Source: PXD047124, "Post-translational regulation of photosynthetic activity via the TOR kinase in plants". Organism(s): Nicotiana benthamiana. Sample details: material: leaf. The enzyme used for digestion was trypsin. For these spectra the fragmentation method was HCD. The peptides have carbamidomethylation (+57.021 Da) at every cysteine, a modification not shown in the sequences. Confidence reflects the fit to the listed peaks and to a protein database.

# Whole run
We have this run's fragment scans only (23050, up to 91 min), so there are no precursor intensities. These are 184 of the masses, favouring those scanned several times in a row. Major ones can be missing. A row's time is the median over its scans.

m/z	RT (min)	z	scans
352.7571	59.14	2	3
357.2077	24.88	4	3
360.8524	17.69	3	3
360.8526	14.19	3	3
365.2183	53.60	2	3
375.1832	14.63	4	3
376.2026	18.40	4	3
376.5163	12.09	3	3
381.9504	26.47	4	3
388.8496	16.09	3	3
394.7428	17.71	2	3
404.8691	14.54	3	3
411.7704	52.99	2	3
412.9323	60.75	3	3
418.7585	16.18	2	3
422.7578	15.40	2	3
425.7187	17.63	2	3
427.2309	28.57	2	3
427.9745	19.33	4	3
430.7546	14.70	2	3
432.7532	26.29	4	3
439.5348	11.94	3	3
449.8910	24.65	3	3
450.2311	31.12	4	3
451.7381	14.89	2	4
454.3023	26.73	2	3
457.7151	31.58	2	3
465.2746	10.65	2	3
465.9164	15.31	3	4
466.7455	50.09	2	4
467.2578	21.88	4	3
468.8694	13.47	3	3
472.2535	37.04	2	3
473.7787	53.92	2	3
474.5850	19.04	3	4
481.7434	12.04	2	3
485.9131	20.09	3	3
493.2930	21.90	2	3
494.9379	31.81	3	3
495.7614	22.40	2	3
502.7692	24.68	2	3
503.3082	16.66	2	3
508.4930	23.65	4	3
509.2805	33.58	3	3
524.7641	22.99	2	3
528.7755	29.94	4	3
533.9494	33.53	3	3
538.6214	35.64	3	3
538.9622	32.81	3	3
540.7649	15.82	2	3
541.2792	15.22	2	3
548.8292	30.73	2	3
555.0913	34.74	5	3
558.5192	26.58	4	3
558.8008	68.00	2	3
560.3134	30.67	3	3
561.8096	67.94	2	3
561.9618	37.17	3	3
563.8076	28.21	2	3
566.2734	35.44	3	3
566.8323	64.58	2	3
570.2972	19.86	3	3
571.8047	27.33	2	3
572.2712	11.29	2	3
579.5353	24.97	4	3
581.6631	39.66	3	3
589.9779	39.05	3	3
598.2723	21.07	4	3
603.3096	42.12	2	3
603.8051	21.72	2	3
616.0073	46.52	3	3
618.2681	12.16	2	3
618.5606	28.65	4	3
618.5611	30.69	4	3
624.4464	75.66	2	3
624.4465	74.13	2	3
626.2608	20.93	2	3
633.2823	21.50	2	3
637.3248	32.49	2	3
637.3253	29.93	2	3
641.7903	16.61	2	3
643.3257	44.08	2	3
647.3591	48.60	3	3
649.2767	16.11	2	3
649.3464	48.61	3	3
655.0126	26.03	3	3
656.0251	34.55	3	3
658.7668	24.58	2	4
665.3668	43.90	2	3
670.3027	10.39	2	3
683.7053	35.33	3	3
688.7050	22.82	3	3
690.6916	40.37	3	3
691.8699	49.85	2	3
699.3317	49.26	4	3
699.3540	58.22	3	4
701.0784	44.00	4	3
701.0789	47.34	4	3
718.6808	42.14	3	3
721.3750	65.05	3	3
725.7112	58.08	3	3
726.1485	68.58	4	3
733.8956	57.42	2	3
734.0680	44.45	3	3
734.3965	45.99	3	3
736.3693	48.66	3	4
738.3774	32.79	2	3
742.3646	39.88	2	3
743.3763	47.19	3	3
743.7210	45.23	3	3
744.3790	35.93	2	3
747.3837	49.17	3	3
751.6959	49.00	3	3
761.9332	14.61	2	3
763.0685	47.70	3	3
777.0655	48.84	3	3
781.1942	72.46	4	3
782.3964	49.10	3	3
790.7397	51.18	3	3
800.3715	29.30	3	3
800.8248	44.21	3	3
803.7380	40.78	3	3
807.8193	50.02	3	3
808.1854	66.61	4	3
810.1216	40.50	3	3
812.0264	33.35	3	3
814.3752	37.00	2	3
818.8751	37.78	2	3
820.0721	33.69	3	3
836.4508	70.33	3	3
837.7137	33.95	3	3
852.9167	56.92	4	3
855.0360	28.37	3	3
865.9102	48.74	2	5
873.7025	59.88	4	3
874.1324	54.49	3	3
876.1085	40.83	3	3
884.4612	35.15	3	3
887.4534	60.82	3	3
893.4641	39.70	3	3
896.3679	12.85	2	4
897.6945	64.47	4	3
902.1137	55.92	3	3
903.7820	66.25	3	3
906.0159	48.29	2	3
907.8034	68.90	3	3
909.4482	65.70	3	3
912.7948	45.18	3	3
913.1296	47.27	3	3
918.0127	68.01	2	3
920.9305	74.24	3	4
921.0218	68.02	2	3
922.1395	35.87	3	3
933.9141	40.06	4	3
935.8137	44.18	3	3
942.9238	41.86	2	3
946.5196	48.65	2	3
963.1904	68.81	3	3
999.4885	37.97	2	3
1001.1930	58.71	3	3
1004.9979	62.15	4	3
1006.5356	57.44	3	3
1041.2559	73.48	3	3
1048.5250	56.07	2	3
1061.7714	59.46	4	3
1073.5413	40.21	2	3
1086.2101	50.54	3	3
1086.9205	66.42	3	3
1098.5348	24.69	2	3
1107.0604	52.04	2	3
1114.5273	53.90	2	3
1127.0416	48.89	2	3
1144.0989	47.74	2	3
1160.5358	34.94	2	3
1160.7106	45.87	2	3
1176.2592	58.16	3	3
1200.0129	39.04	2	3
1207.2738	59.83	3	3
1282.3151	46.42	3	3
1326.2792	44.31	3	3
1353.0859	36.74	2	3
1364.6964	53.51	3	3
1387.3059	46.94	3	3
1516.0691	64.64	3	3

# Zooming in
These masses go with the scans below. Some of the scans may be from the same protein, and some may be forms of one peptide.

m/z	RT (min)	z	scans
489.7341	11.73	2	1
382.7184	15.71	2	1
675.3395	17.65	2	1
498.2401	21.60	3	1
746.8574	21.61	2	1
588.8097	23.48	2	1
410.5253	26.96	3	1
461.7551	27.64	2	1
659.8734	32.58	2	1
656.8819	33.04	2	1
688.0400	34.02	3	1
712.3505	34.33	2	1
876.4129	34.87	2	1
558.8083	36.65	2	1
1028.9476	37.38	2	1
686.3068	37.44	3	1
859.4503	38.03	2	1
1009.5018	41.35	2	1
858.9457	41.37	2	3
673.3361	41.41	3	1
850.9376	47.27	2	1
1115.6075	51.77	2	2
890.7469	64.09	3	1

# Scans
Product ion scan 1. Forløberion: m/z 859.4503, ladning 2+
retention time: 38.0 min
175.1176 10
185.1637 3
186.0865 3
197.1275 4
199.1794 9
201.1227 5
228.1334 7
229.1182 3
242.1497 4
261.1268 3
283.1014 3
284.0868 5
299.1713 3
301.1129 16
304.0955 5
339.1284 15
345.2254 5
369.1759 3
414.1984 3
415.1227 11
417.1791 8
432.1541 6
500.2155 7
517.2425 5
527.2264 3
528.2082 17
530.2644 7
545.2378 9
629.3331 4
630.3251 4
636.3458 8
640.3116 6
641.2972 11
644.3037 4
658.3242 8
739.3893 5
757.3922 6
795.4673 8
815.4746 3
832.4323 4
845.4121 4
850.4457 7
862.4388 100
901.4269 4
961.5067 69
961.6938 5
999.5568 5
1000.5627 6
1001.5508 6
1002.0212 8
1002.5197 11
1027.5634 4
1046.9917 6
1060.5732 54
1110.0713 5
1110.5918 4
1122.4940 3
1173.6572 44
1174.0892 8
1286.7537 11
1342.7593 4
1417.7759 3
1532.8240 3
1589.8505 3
Suggested sequence: QGDMLLVVPEGYAAVR - secure
From: BIIDXI-like protein At5g11420 (LOC107769471, A0A1S3XWU4, Nicotiana tabacum)
Annotated peaks: 175.12 y(1); 345.23 y(3); 636.35 y(6); 862.44 y(8); 961.51 y(9); 1060.57 y(10); 1173.66 y(11); 1286.75 y(12); 1417.78 y(13); 1532.82 y(14); 1589.85 y(15); 186.09 b(2); 301.11 b(3); 432.15 b(4); 545.24 b(5); 658.32 b(6); 757.39 b(7); 845.41 y(8)-NH3; 283.10 b(3)-H2O; 284.09 b(3)-NH3; 415.12 b(4)-NH3; 527.23 b(5)-H2O; 528.21 b(5)-NH3; 640.31 b(6)-H2O; 641.30 b(6)-NH3; 739.39 b(7)-H2O; 517.24 a(5); 630.33 a(6); 850.45 precursor-H2O++; 197.13 int VP; 242.15 int AAV; 304.10 int GDM; 417.18 int GDML

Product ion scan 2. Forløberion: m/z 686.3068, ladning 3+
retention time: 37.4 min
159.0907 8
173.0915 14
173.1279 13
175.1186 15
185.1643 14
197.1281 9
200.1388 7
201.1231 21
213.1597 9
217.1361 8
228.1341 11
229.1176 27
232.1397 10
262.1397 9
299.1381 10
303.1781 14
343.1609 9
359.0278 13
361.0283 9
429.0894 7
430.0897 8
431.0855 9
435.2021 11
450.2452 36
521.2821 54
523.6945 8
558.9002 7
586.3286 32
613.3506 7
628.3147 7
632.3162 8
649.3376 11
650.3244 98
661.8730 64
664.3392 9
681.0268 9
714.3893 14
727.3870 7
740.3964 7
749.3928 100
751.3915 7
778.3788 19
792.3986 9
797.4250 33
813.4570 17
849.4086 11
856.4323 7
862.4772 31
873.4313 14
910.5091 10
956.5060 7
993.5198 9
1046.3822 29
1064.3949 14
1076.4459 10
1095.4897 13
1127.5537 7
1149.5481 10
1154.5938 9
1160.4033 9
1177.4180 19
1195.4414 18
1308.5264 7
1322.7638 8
Suggested sequence: VGDASNSCEGSMIVEAFAGR - secure
From: BIIDXI-like protein At5g11420 (LOC107769471, A0A1S3XWU4, Nicotiana tabacum)
Annotated peaks: 175.12 y(1); 232.14 y(2); 303.18 y(3); 450.25 y(4); 521.28 y(5); 650.32 y(6); 749.39 y(7); 862.48 y(8); 993.52 y(9); 343.16 b(4); 1064.39 b(11); 1195.44 b(12); 1308.53 b(13); 632.32 y(6)-H2O; 1046.38 b(11)-H2O; 1177.42 b(12)-H2O; 185.16 int IV-CO; 201.12 int VE-CO; 213.16 int IV; 229.12 int VE

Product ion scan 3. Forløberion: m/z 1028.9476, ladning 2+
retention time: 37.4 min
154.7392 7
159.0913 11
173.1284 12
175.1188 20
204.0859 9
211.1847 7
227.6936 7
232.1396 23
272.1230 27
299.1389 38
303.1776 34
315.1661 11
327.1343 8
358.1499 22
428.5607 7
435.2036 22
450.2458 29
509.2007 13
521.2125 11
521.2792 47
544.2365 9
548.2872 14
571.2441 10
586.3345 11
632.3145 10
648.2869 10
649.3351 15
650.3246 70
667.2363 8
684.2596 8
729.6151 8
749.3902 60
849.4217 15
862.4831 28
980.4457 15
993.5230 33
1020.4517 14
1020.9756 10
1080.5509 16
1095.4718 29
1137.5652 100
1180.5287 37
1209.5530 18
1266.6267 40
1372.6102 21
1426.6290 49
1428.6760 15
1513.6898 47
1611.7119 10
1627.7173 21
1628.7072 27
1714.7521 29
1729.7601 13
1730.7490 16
Same neutral mass as scan 2, in a different charge state and at about the same time. The peaks in common include that scan's y(2), y(3), y(4), y(5), y(6), y(7), y(8) and y(9).
Suggested sequence: VGDASNSCEGSMIVEAFAGR - probable
From: BIIDXI-like protein At5g11420 (LOC107769471, A0A1S3XWU4, Nicotiana tabacum)
Annotated peaks: 175.12 y(1); 232.14 y(2); 303.18 y(3); 450.25 y(4); 521.28 y(5); 650.32 y(6); 749.39 y(7); 862.48 y(8); 993.52 y(9); 1080.55 y(10); 1137.57 y(11); 1266.63 y(12); 1426.63 y(13); 1513.69 y(14); 1627.72 y(15); 1714.75 y(16); 272.12 b(3); 544.24 b(6); 632.31 y(6)-H2O; 1020.45 precursor-NH3++; 1628.71 y(15) iso1

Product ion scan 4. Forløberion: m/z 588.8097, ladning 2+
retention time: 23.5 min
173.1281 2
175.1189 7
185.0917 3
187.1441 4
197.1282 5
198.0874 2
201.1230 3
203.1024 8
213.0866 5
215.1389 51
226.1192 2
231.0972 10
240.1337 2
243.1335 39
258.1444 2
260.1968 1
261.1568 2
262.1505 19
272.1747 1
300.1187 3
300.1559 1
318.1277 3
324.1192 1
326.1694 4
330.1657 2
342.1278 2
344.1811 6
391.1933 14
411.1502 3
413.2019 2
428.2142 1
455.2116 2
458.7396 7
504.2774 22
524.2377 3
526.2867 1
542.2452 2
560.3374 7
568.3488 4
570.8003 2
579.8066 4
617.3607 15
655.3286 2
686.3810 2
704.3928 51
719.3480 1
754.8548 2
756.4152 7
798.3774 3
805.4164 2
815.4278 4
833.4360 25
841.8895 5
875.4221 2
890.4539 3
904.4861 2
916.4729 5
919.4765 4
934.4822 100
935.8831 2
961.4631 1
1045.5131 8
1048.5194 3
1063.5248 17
Suggested sequence: LETESLLESR - secure
From: Chloroplast stem-loop binding protein of 41 kDa b, chloroplastic (LOC107782473, A0A1S3Z334, Nicotiana tabacum)
Annotated peaks: 175.12 y(1); 262.15 y(2); 391.19 y(3); 504.28 y(4); 617.36 y(5); 704.39 y(6); 833.44 y(7); 934.48 y(8); 1063.52 y(9); 243.13 b(2); 344.18 b(3); 686.38 y(6)-H2O; 815.43 y(7)-H2O; 916.47 y(8)-H2O; 458.74 y(8)-H2O++; 1045.51 y(9)-H2O; 326.17 b(3)-H2O; 455.21 b(4)-H2O; 542.25 b(5)-H2O; 655.33 b(6)-H2O; 215.14 a(2); 579.81 precursor-H2O++; 173.13 int SL-CO; 201.12 int SL; 203.10 int ET-CO; 213.09 int ET-H2O; 231.10 int ET; 300.12 int TES-H2O; 318.13 int TES; 330.17 int ESL

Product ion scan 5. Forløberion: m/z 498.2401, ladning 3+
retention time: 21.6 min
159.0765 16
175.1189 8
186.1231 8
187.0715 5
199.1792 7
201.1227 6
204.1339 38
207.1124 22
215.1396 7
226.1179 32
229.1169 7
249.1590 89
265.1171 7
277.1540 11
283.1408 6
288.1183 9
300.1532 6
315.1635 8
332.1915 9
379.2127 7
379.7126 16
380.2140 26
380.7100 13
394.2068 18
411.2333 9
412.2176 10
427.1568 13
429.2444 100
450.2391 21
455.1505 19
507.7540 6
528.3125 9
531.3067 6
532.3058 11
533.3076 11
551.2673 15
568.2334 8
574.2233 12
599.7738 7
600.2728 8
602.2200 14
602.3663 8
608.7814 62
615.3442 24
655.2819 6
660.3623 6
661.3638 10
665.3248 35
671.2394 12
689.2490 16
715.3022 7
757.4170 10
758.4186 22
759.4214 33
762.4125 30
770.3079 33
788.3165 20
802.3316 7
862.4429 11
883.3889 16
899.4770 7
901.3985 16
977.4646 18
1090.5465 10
Suggested sequence: YLDSDHFSVPQGK - secure
From: BIIDXI-like protein At5g11420 (LOC107769471, A0A1S3XWU4, Nicotiana tabacum)
Annotated peaks: 204.13 y(2); 332.19 y(3); 429.24 y(4); 528.31 y(5); 615.34 y(6); 762.41 y(7); 899.48 y(8); 450.24 y(8)++; 507.75 y(9)++; 551.27 y(10)++; 608.78 y(11)++; 665.32 y(12)++; 277.15 b(2); 186.12 y(2)-H2O; 315.16 y(3)-NH3; 411.23 y(4)-H2O; 412.22 y(4)-NH3; 599.77 y(11)-H2O++; 600.27 y(11)-NH3++; 249.16 a(2); 201.12 int LD-CO; 226.12 int PQ; 229.12 int LD; 283.14 int PQG; 455.15 int DSDH

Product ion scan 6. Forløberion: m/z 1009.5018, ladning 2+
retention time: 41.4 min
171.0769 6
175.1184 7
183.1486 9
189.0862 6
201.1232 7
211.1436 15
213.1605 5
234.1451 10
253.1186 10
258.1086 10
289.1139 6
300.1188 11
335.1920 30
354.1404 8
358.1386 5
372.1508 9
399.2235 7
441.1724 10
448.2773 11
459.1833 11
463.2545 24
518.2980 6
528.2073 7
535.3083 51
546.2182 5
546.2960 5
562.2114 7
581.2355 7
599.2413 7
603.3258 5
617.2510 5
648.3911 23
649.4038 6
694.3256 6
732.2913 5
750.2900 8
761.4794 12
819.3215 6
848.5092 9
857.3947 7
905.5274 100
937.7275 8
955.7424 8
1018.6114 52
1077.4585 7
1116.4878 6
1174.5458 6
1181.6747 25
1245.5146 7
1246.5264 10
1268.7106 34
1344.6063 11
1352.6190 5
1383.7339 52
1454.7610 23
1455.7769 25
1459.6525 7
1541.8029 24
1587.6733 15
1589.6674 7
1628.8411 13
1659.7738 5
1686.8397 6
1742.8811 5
Suggested sequence: STSGGSSADSYIGSLISLTSK - secure
From: a variant or close relative of Protein decapping 5 isoform X1 (LOC104230931, A0A1U7WQD6, Nicotiana sylvestris)
Annotated peaks: 234.15 y(2); 335.19 y(3); 448.28 y(4); 535.31 y(5); 648.39 y(6); 761.48 y(7); 848.51 y(8); 905.53 y(9); 1018.61 y(10); 1181.67 y(11); 1268.71 y(12); 1383.73 y(13); 1454.76 y(14); 1541.80 y(15); 1628.84 y(16); 1742.88 y(18); 189.09 b(2); 750.29 b(9); 171.08 b(2)-H2O; 258.11 b(3)-H2O; 372.15 b(5)-H2O; 459.18 b(6)-H2O; 546.22 b(7)-H2O; 617.25 b(8)-H2O; 201.12 int SL; 289.11 int SGGS; 1455.78 y(14) iso1

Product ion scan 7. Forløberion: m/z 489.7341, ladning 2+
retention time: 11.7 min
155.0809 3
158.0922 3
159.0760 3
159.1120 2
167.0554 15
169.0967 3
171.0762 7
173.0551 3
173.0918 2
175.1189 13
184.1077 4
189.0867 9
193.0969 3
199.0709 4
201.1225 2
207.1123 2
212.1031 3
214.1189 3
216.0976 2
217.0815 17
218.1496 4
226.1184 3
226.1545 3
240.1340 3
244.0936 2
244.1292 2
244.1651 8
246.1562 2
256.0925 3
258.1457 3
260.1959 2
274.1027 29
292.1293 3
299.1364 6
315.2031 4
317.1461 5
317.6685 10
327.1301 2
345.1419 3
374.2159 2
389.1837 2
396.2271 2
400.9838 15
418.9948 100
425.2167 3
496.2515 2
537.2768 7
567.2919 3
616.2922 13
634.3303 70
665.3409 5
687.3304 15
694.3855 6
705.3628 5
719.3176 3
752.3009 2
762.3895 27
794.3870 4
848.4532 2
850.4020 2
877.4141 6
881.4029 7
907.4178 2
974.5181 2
Suggested sequence: TN(+0.98)GAPYQAR - secure
From: Protein decapping 5 isoform X1 (LOC104230931, A0A1U7WQD6, Nicotiana sylvestris)
Annotated peaks: 175.12 y(1); 246.16 y(2); 374.22 y(3); 537.28 y(4); 634.33 y(5); 317.67 y(5)++; 705.36 y(6); 762.39 y(7); 877.41 y(8); 217.08 b(2); 274.10 b(3); 345.14 b(4); 158.09 y(1)-NH3; 199.07 b(2)-H2O; 256.09 b(3)-H2O; 327.13 b(4)-H2O; 189.09 a(2); 317.15 a(4); 169.10 int AP; 173.06 int N(+0.98)G; 226.12 int GAP; 244.09 int N(+0.98)GA; 292.13 int YQ; 389.18 int PYQ

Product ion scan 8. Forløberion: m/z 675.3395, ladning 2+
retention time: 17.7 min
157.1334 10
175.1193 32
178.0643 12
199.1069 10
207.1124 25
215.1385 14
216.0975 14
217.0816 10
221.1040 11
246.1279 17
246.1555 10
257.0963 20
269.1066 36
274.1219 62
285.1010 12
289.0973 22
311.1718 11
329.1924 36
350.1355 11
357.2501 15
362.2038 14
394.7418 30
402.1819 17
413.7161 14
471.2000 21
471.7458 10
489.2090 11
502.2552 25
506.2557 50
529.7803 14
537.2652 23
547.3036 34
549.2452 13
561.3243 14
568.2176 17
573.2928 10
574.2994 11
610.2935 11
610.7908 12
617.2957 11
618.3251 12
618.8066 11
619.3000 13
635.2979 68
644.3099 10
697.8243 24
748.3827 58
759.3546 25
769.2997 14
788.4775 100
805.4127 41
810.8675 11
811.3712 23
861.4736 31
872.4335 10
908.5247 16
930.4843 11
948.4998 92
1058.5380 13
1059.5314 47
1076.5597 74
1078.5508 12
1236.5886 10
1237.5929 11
Suggested sequence: ICQSLIEGSNTK - secure
From: Tetraspanin-8-like (LOC104238356, A0A1U7XG05, Nicotiana sylvestris)
Annotated peaks: 362.20 y(3); 506.26 y(5); 635.30 y(6); 748.38 y(7); 861.47 y(8); 948.50 y(9); 1076.56 y(10); 1236.59 y(11); 274.12 b(2); 402.18 b(3); 489.21 b(4); 617.30 y(6)-H2O; 930.48 y(9)-H2O; 1058.54 y(10)-H2O; 1059.53 y(10)-NH3; 529.78 y(10)-H2O++; 471.20 b(4)-H2O; 246.13 a(2); 216.10 int QS; 289.10 int CQ; 1237.59 y(11) iso1

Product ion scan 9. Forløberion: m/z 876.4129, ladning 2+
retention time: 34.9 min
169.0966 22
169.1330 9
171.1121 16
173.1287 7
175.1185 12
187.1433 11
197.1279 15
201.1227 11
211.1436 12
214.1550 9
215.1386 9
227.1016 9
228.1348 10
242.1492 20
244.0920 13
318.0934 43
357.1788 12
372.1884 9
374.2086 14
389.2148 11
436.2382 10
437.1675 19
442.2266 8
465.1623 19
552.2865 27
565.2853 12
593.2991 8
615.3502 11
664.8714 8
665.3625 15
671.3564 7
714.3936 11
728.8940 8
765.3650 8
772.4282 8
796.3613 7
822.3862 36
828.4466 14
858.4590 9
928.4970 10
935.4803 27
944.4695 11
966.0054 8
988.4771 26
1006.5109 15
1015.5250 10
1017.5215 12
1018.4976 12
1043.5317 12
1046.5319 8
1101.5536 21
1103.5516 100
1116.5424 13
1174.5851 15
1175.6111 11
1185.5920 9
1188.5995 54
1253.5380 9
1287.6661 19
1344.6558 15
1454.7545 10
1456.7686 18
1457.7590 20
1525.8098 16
Suggested sequence: SDDFVSLCGPVVDDVK - probable
From: BIIDXI-like protein At5g11420 (LOC107769471, A0A1S3XWU4, Nicotiana tabacum)
Annotated peaks: 828.45 y(8); 988.48 y(9); 1101.55 y(10); 1188.60 y(11); 1287.67 y(12); 318.09 b(3); 465.16 b(4); 437.17 a(4)

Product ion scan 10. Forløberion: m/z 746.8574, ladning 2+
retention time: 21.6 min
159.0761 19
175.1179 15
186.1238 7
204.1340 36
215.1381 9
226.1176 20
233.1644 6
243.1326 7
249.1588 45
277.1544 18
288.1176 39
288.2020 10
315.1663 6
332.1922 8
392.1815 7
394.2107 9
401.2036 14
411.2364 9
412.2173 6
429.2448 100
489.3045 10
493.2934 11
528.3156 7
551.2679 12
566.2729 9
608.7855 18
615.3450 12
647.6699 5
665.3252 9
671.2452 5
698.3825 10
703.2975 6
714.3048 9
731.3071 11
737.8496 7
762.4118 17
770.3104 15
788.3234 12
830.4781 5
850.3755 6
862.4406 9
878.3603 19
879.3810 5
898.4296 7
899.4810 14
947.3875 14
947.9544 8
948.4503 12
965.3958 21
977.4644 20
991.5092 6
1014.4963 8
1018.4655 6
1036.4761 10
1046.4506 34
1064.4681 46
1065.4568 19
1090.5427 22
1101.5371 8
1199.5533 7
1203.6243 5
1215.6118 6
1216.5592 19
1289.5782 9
The same neutral mass as scan 5, at another charge and at about the same time. The peaks in common include scan 5's y(4), y(5), y(6), y(7), y(8), y(10)++, y(11)++ and y(12)++.
Suggested sequence: YLDSDHFSVPQGK - secure
From: BIIDXI-like protein At5g11420 (LOC107769471, A0A1S3XWU4, Nicotiana tabacum)
Annotated peaks: 204.13 y(2); 332.19 y(3); 429.24 y(4); 528.32 y(5); 615.35 y(6); 762.41 y(7); 899.48 y(8); 1014.50 y(9); 1101.54 y(10); 551.27 y(10)++; 1216.56 y(11); 608.79 y(11)++; 665.33 y(12)++; 277.15 b(2); 392.18 b(3); 731.31 b(6); 878.36 b(7); 965.40 b(8); 1064.47 b(9); 1289.58 b(11); 186.12 y(2)-H2O; 315.17 y(3)-NH3; 411.24 y(4)-H2O; 412.22 y(4)-NH3; 947.39 b(8)-H2O; 1046.45 b(9)-H2O; 249.16 a(2); 850.38 a(7); 1036.48 a(9); 737.85 precursor-H2O++; 226.12 int PQ

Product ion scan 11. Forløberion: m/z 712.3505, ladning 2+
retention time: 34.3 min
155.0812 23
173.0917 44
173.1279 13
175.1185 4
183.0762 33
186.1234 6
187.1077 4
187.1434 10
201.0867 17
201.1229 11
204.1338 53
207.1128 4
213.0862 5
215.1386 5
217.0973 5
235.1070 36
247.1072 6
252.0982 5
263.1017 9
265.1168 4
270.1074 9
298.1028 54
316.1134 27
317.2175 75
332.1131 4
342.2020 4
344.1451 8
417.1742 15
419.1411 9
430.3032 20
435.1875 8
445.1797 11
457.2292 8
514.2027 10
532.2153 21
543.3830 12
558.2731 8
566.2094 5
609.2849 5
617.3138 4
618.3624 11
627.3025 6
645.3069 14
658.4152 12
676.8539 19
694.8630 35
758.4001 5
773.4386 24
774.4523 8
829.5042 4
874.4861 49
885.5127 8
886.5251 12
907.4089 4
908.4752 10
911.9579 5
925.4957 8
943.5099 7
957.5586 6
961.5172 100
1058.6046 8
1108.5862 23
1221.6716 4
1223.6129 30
Suggested sequence: EADFSTDDLILGK - secure
From: Chloroplast stem-loop binding protein of 41 kDa b, chloroplastic (LOC107782473, A0A1S3Z334, Nicotiana tabacum)
Annotated peaks: 204.13 y(2); 317.22 y(3); 430.30 y(4); 543.38 y(5); 658.42 y(6); 773.44 y(7); 874.49 y(8); 961.52 y(9); 1108.59 y(10); 1223.61 y(11); 201.09 b(2); 316.11 b(3); 186.12 y(2)-H2O; 187.11 y(2)-NH3; 943.51 y(9)-H2O; 183.08 b(2)-H2O; 298.10 b(3)-H2O; 173.09 a(2); 207.11 int FS-CO; 217.10 int FS-H2O; 235.11 int FS; 263.10 int DF; 342.20 int DLI; 344.15 int DDL; 419.14 int STDD; 457.23 int DDLI

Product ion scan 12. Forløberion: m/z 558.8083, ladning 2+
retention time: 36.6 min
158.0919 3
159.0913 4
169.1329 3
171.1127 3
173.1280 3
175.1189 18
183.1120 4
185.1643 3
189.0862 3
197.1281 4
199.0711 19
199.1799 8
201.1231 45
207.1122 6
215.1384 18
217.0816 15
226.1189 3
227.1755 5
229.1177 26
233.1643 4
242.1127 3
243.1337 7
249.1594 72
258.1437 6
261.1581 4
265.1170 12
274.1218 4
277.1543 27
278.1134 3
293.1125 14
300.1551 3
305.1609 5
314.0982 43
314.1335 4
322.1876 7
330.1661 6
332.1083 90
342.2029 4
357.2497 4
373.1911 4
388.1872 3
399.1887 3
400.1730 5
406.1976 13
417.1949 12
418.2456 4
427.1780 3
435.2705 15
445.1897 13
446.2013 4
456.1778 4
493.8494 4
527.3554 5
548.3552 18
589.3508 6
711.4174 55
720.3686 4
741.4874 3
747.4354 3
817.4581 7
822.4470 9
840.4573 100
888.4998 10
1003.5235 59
Suggested sequence: IYEYILFR - secure
From: Protein decapping 5 isoform X1 (LOC104230931, A0A1U7WQD6, Nicotiana sylvestris)
Annotated peaks: 175.12 y(1); 322.19 y(2); 435.27 y(3); 548.36 y(4); 711.42 y(5); 840.46 y(6); 1003.52 y(7); 277.15 b(2); 406.20 b(3); 158.09 y(1)-NH3; 305.16 y(2)-NH3; 418.25 y(3)-NH3; 822.45 y(6)-H2O; 388.19 b(3)-H2O; 249.16 a(2); 199.18 int IL-CO; 227.18 int IL; 233.16 int LF-CO; 261.16 int LF; 265.12 int YE-CO; 293.11 int YE; 456.18 int YEY

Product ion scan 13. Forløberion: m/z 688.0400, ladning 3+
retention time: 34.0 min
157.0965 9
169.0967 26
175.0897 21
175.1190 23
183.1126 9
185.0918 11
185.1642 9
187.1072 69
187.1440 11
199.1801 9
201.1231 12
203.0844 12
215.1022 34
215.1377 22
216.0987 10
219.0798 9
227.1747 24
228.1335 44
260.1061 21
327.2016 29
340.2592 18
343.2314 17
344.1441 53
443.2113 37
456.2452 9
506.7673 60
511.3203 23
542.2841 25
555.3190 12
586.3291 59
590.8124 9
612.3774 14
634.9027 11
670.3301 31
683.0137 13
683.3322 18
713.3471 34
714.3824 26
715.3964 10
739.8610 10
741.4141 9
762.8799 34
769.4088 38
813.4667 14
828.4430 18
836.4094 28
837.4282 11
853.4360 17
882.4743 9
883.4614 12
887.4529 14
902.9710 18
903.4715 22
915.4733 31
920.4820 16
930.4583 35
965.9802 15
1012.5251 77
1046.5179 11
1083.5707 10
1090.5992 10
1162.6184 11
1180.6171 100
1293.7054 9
Suggested sequence: DVEVVQVLPAPSSETPAPVK - secure
From: Protein decapping 5 isoform X1 (LOC104230931, A0A1U7WQD6, Nicotiana sylvestris)
Annotated peaks: 343.23 y(3); 511.32 y(5); 612.38 y(6); 741.41 y(7); 828.44 y(8); 915.47 y(9); 1012.53 y(10); 506.77 y(10)++; 1083.57 y(11); 1180.62 y(12); 590.81 y(12)++; 1293.71 y(13); 215.10 b(2); 344.14 b(3); 443.21 b(4); 542.28 b(5); 670.33 b(6); 769.41 b(7); 1162.62 y(12)-H2O; 187.11 a(2); 157.10 int PS-CO; 169.10 int PA; 185.09 int PS; 228.13 int VQ; 327.20 int VVQ; 456.25 int EVVQ

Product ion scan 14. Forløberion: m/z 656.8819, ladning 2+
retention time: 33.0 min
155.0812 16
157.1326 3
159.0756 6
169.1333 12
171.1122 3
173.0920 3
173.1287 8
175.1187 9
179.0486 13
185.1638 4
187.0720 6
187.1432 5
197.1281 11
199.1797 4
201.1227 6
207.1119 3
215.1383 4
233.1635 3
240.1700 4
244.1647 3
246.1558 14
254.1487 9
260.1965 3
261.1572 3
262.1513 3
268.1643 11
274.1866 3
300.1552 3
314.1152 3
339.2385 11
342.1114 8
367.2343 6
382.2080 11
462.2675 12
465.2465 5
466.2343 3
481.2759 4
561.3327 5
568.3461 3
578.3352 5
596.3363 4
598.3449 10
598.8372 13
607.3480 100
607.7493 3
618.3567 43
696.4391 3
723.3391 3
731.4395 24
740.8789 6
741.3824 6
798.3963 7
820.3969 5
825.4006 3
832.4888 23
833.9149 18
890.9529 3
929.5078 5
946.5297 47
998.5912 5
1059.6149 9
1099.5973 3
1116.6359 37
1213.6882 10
Suggested sequence: VPGLNTLGVSLSR - secure
From: Germin-like protein (LOC104240942, A0A1U7XWZ0, Nicotiana sylvestris)
Annotated peaks: 175.12 y(1); 262.15 y(2); 462.27 y(4); 561.33 y(5); 618.36 y(6); 731.44 y(7); 832.49 y(8); 946.53 y(9); 1059.61 y(10); 1116.64 y(11); 1213.69 y(12); 607.35 y(12)++; 197.13 b(2); 254.15 b(3); 367.23 b(4); 481.28 b(5); 929.51 y(9)-NH3; 598.34 y(12)-H2O++; 598.84 y(12)-NH3++; 169.13 a(2); 339.24 a(4); 155.08 int PG; 171.11 int GL; 173.13 int SL-CO; 187.14 int TL-CO; 201.12 int SL; 215.14 int TL; 268.16 int PGL; 382.21 int PGLN; 596.34 int PGLNTL

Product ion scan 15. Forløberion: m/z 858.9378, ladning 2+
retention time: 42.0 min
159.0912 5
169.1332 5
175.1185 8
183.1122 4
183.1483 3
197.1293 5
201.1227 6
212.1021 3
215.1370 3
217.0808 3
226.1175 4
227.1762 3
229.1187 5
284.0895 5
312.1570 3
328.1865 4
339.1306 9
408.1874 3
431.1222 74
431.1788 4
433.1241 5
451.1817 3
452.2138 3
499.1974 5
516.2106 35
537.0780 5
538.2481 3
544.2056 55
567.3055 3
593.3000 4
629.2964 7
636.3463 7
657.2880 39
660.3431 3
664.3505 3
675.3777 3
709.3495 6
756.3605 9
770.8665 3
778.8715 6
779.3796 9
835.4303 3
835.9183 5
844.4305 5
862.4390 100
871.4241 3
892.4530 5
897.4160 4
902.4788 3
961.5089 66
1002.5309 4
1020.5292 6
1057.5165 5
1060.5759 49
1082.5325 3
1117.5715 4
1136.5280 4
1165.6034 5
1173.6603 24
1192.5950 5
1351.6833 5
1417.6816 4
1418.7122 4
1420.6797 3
Compared with scan 1, this peptide measures about 1.02 Da lighter. Recurring here: that scan's y(1), y(6), y(8), y(9), y(10) and y(11). Moved by the same mass: that scan's b(4) to 431.12, b(5) to 544.21, b(6) to 657.29, b(7) to 756.36.
Suggested sequence: (-17.03)-QGDM(+15.99)LLVVPEGYAAVR - secure
From: BIIDXI-like protein At5g11420 (LOC107769471, A0A1S3XWU4, Nicotiana tabacum)
Annotated peaks: 175.12 y(1); 636.35 y(6); 862.44 y(8); 961.51 y(9); 1060.58 y(10); 1173.66 y(11); 284.09 b(3); 431.12 b(4); 544.21 b(5); 657.29 b(6); 756.36 b(7); 844.43 y(8)-H2O; 516.21 a(5); 629.30 a(6); 169.13 int VP-CO; 197.13 int VP; 227.18 int LL

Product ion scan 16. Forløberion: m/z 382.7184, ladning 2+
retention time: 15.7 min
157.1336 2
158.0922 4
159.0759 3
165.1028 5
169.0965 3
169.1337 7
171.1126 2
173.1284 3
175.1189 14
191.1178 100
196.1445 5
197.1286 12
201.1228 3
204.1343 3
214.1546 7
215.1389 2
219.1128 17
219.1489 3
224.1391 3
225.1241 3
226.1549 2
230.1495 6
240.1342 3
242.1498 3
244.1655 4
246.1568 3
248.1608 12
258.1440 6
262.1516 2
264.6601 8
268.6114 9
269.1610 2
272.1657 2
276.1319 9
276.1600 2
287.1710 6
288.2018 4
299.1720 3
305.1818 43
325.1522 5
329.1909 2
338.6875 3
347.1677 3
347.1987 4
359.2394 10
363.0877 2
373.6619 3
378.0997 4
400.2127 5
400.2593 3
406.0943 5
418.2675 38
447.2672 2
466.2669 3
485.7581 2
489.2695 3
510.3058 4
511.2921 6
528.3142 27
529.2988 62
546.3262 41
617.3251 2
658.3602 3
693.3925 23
Suggested sequence: AFQIGTK - favoured; or AFQLGTK - outside chance
From: Germin-like protein (LOC104240942, A0A1U7XWZ0, Nicotiana sylvestris)
Annotated peaks, taking the likeliest candidate: 248.16 y(2); 305.18 y(3); 418.27 y(4); 546.33 y(5); 693.39 y(6); 347.20 y(6)++; 219.11 b(2); 347.17 b(3); 230.15 y(2)-H2O; 287.17 y(3)-H2O; 400.26 y(4)-H2O; 201.12 y(4)-NH3++; 528.31 y(5)-H2O; 529.30 y(5)-NH3; 264.66 y(5)-H2O++; 338.69 y(6)-NH3++; 191.12 a(2); 159.08 int GT; 171.11 int IG; 214.15 int QI-CO; 242.15 int QI; 276.13 int FQ; 299.17 int QIG

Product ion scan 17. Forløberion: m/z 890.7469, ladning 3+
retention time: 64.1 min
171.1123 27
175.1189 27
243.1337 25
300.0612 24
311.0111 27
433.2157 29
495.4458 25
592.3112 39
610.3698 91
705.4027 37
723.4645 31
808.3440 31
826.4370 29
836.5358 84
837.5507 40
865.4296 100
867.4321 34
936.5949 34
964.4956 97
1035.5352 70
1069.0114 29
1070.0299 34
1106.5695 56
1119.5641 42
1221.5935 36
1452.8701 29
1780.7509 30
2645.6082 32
Suggested sequence: SSCCSLIENLADVDAAVCLCTAIK - probable
From: 14 kDa proline-rich protein DC2.15-like (LOC104247326, A0A1U7YI39, Nicotiana sylvestris)
Annotated peaks: 592.31 y(5); 705.40 y(6); 865.43 y(7); 433.22 y(7)++; 964.50 y(8); 1035.54 y(9); 1106.57 y(10); 1221.59 y(11); 867.43 y(16)++; 808.34 b(7); 171.11 int AV; 243.13 int IE

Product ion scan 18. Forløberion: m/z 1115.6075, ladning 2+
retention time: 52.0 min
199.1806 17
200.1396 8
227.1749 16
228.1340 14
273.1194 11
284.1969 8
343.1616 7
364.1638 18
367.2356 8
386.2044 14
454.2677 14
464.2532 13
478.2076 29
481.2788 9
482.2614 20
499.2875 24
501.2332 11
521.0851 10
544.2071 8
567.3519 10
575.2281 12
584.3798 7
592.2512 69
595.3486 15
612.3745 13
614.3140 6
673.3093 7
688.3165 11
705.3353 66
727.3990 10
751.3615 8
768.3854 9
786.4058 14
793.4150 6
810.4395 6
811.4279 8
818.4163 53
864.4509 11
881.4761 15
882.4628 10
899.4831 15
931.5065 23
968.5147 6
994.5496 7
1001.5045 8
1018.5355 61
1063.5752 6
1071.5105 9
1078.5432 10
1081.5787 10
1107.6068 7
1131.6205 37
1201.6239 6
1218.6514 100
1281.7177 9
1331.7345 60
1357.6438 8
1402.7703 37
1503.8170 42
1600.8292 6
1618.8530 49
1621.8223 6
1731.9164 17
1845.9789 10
Suggested sequence: LLGTNLDTALSLSLLLNNCGK - secure
From: 14 kDa proline-rich protein DC2.15-like (LOC104247326, A0A1U7YI39, Nicotiana sylvestris)
Annotated peaks: 364.16 y(3); 478.21 y(4); 592.25 y(5); 705.34 y(6); 818.42 y(7); 931.51 y(8); 1018.54 y(9); 1131.62 y(10); 1218.65 y(11); 1331.73 y(12); 1402.77 y(13); 1503.82 y(14); 1618.85 y(15); 1731.92 y(16); 1845.98 y(17); 227.17 b(2); 284.20 b(3); 499.29 b(5); 612.37 b(6); 727.40 b(7); 899.48 b(9); 575.23 y(5)-NH3; 1001.50 y(9)-NH3; 1201.62 y(11)-NH3; 1600.83 y(15)-H2O; 367.24 b(4)-H2O; 481.28 b(5)-H2O; 482.26 b(5)-NH3; 595.35 b(6)-NH3; 810.44 b(8)-H2O; 881.48 b(9)-H2O; 882.46 b(9)-NH3; 994.55 b(10)-H2O; 199.18 a(2); 584.38 a(6); 200.14 int NL-CO; 228.13 int NL; 273.12 int GTN; 343.16 int NLD; 386.20 int LGTN

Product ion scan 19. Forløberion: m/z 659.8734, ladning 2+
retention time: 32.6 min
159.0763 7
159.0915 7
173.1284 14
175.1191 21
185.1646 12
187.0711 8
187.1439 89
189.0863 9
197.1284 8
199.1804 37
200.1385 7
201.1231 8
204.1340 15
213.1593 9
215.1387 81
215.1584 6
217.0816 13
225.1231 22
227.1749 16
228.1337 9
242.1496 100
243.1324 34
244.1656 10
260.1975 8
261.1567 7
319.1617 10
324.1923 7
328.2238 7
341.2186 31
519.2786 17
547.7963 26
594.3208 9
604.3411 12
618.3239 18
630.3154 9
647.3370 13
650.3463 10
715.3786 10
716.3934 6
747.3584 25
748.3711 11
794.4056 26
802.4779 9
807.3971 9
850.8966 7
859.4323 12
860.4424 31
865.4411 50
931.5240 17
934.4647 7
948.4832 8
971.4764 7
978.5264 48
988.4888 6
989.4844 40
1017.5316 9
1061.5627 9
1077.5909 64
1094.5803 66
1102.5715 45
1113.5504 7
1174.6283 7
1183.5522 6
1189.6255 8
Suggested sequence: IQVIAFQSLDGK - secure
From: Uncharacterized protein LOC104243764 (LOC104243764, A0A1U7Y5S4, Nicotiana sylvestris)
Annotated peaks: 204.13 y(2); 319.16 y(3); 519.28 y(5); 647.34 y(6); 794.41 y(7); 865.44 y(8); 978.53 y(9); 1077.59 y(10); 242.15 b(2); 341.22 b(3); 630.32 y(6)-NH3; 594.32 y(11)-H2O++; 225.12 b(2)-NH3; 324.19 b(3)-NH3
Likely co-fragmented peptide: TIIELENELSR, 2+, precursor 658.86. Ions: 175.12 y(1); 215.14 b(2); 328.22 b(3); 618.32 y(5); 747.36 y(6); 860.44 y(7); 989.48 y(8); 1102.57 y(9)

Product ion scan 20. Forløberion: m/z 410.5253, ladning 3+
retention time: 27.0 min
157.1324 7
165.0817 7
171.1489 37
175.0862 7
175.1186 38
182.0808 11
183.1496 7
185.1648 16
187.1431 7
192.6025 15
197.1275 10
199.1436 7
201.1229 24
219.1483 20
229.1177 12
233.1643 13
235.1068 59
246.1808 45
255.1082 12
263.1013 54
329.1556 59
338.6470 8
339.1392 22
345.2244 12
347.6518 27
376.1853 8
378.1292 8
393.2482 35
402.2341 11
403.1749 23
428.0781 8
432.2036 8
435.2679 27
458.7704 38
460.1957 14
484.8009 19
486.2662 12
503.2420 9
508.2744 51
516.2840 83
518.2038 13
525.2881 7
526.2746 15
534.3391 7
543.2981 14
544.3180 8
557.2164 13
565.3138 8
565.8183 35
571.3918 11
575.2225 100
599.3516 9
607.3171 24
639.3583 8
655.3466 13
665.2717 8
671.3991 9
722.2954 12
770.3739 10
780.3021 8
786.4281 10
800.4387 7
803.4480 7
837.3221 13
Suggested sequence: GDRMDFDFVK - secure
From: Chloroplast stem-loop binding protein of 41 kDa b, chloroplastic (LOC107782473, A0A1S3Z334, Nicotiana tabacum)
Annotated peaks: 246.18 y(2); 393.25 y(3); 197.13 y(3)++; 508.27 y(4); 655.35 y(5); 770.37 y(6); 329.16 b(3); 165.08 b(3)++; 460.20 b(4); 575.22 b(5); 722.30 b(6); 837.32 b(7); 557.22 b(5)-H2O; 432.20 a(4); 378.13 int DFD; 403.17 int DRM; 518.20 int DRMD
Likely co-fragmented peptide: VSQLEHVFIR, 3+, precursor 409.90. Ions: 175.12 y(1); 435.27 y(3); 534.34 y(4); 671.40 y(5); 800.44 y(6)

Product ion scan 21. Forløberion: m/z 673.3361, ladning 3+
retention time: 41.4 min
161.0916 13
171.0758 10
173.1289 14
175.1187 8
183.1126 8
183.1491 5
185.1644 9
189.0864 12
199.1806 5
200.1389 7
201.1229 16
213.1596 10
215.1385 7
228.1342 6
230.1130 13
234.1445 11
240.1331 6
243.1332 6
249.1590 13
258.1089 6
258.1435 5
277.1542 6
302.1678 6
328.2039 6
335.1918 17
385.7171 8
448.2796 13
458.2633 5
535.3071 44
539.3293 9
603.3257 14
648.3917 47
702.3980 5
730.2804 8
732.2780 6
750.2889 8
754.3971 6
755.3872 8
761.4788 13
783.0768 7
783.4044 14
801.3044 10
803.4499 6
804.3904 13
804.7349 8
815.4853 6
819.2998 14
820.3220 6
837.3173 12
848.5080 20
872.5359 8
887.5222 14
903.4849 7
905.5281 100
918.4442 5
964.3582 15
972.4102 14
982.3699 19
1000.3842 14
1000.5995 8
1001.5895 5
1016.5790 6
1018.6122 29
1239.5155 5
The same neutral mass as scan 6, in a different charge state and at about the same time. Shared peaks include scan 6's y(3), y(4), y(5), y(6), y(7), y(8), y(9) and y(10).
Suggested sequence: STSGGSSADSYIGSLISLTSK - secure
From: a variant or close relative of Protein decapping 5 isoform X1 (LOC104230931, A0A1U7WQD6, Nicotiana sylvestris)
Annotated peaks: 234.14 y(2); 335.19 y(3); 448.28 y(4); 535.31 y(5); 648.39 y(6); 761.48 y(7); 848.51 y(8); 905.53 y(9); 1018.61 y(10); 189.09 b(2); 750.29 b(9); 837.32 b(10); 1000.38 b(11); 887.52 y(9)-H2O; 1000.60 y(10)-H2O; 1001.59 y(10)-NH3; 171.08 b(2)-H2O; 258.11 b(3)-H2O; 732.28 b(9)-H2O; 982.37 b(11)-H2O; 1239.52 b(14)-H2O; 161.09 a(2); 173.13 int SL-CO; 183.11 int SL-H2O; 201.12 int SL; 215.14 int LT; 240.13 int IGS-H2O; 249.16 int YI-CO; 258.14 int IGS; 277.15 int YI; 302.17 int SLT

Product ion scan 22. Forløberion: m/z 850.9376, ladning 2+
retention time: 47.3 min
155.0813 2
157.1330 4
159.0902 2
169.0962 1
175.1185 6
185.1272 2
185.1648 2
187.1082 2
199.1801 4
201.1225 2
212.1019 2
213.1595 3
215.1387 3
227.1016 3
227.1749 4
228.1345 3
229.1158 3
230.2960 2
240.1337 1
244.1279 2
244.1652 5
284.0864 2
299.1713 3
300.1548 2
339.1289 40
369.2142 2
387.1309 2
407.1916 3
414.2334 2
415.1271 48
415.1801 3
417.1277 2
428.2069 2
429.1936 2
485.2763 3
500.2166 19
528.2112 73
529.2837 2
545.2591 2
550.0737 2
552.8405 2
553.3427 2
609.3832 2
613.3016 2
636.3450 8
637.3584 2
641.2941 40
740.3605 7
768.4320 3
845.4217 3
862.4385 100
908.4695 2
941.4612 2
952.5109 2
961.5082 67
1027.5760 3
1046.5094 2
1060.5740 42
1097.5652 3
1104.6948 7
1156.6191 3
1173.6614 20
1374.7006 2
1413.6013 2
Relative to scan 15, this peptide measures about 16.00 Da lighter. Recurring here: that scan's b(3), y(1), y(6), y(8), y(9), y(10) and y(11). Shifted by that mass: that scan's b(4) to 415.13, b(5) to 528.21, b(6) to 641.29, b(7) to 740.36.
Suggested sequence: (-17.03)-QGDMLLVVPEGYAAVR - secure
From: BIIDXI-like protein At5g11420 (LOC107769471, A0A1S3XWU4, Nicotiana tabacum)
Annotated peaks: 175.12 y(1); 636.35 y(6); 862.44 y(8); 961.51 y(9); 1060.57 y(10); 1173.66 y(11); 284.09 b(3); 415.13 b(4); 528.21 b(5); 641.29 b(6); 740.36 b(7); 387.13 a(4); 500.22 a(5); 613.30 a(6); 185.16 int LV-CO; 199.18 int LL-CO; 213.16 int LV; 227.10 int PE; 227.17 int LL

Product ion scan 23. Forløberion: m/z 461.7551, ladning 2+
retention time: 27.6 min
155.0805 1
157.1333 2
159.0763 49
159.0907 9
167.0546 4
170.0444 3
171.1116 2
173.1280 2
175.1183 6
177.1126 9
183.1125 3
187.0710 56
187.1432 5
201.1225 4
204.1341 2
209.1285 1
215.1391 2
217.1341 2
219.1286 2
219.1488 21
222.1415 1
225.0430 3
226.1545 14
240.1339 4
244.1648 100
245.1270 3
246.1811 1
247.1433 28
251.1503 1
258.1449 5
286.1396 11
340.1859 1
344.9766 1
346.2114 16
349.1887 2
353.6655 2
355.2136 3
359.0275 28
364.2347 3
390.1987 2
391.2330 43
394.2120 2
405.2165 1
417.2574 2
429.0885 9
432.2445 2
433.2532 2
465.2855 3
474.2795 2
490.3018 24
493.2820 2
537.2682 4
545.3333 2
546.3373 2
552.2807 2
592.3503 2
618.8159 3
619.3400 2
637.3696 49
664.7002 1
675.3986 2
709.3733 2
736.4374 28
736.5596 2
Suggested sequence: GEVFVFPK - secure
From: Germin-like protein (LOC104240942, A0A1U7XWZ0, Nicotiana sylvestris)
Annotated peaks: 244.16 y(2); 391.23 y(3); 490.30 y(4); 637.37 y(5); 736.44 y(6); 187.07 b(2); 286.14 b(3); 226.15 y(2)-H2O; 159.08 a(2); 258.14 a(3); 217.13 int FP-CO; 219.15 int VF-CO; 245.13 int FP; 247.14 int VF; 346.21 int VFV; 394.21 int FVF; 493.28 int VFVF

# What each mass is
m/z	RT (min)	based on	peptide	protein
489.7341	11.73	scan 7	TN(+0.98)GAPYQAR	Protein decapping 5 isoform X1 (A0A1U7WQD6)
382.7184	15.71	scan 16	AFQIGTK (I or L uncertain)	Germin-like protein (A0A1U7XWZ0)
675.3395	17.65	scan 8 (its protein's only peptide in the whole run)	ICQSLIEGSNTK	Tetraspanin-8-like (A0A1U7XG05) (rests on one peptide)
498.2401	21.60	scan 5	YLDSDHFSVPQGK	BIIDXI-like protein At5g11420 (A0A1S3XWU4)
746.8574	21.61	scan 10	YLDSDHFSVPQGK	BIIDXI-like protein At5g11420 (A0A1S3XWU4)
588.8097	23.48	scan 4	LETESLLESR	Chloroplast stem-loop binding protein of 41 kDa b, chloroplastic (A0A1S3Z334)
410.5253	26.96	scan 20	GDRMDFDFVK	Chloroplast stem-loop binding protein of 41 kDa b, chloroplastic (A0A1S3Z334)
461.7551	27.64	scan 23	GEVFVFPK	Germin-like protein (A0A1U7XWZ0)
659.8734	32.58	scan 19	IQVIAFQSLDGK	Uncharacterized protein LOC104243764 (A0A1U7Y5S4)
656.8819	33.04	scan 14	VPGLNTLGVSLSR	Germin-like protein (A0A1U7XWZ0)
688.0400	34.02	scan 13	DVEVVQVLPAPSSETPAPVK	Protein decapping 5 isoform X1 (A0A1U7WQD6)
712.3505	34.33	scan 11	EADFSTDDLILGK	Chloroplast stem-loop binding protein of 41 kDa b, chloroplastic (A0A1S3Z334)
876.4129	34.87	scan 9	SDDFVSLCGPVVDDVK	BIIDXI-like protein At5g11420 (A0A1S3XWU4)
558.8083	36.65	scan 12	IYEYILFR	Protein decapping 5 isoform X1 (A0A1U7WQD6)
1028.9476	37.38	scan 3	VGDASNSCEGSMIVEAFAGR	BIIDXI-like protein At5g11420 (A0A1S3XWU4)
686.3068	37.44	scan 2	VGDASNSCEGSMIVEAFAGR	BIIDXI-like protein At5g11420 (A0A1S3XWU4)
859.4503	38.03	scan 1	QGDMLLVVPEGYAAVR	BIIDXI-like protein At5g11420 (A0A1S3XWU4)
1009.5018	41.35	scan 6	STSGGSSADSYIGSLISLTSK	a variant or close relative of Protein decapping 5 isoform X1 (A0A1U7WQD6)
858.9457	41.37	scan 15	(-17.03)-QGDM(+15.99)LLVVPEGYAAVR	BIIDXI-like protein At5g11420 (A0A1S3XWU4)
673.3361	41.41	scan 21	STSGGSSADSYIGSLISLTSK	a variant or close relative of Protein decapping 5 isoform X1 (A0A1U7WQD6)
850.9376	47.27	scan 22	(-17.03)-QGDMLLVVPEGYAAVR	BIIDXI-like protein At5g11420 (A0A1S3XWU4)
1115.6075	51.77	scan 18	LLGTNLDTALSLSLLLNNCGK	14 kDa proline-rich protein DC2.15-like (A0A1U7YI39)
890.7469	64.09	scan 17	SSCCSLIENLADVDAAVCLCTAIK	14 kDa proline-rich protein DC2.15-like (A0A1U7YI39)

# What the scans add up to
- Scans 1, 2, 3, 5, 9, 10, 15 and 22: 4 peptides of BIIDXI-like protein At5g11420 (LOC107769471, A0A1S3XWU4, Nicotiana tabacum). These scans cover residues 74-89, 243-255, 286-305 and 347-362 of its 373 residues.
- Scans 4, 11 and 20: 3 peptides of Chloroplast stem-loop binding protein of 41 kDa b, chloroplastic (LOC107782473, A0A1S3Z334, Nicotiana tabacum). These scans cover residues 114-123, 191-200 and 361-373 of its 374 residues.
- Scans 6, 7, 12, 13 and 21: 4 peptides of Protein decapping 5 isoform X1 (LOC104230931, A0A1U7WQD6, Nicotiana sylvestris) or of its close relatives.
- Scans 14, 16 and 23: 3 peptides of Germin-like protein (LOC104240942, A0A1U7XWZ0, Nicotiana sylvestris). These scans cover residues 86-98, 145-152 and 201-207 of its 220 residues.
- Scans 17 and 18: 2 peptides of 14 kDa proline-rich protein DC2.15-like (LOC104247326, A0A1U7YI39, Nicotiana sylvestris). These scans cover residues 79-102 and 105-125 of its 134 residues.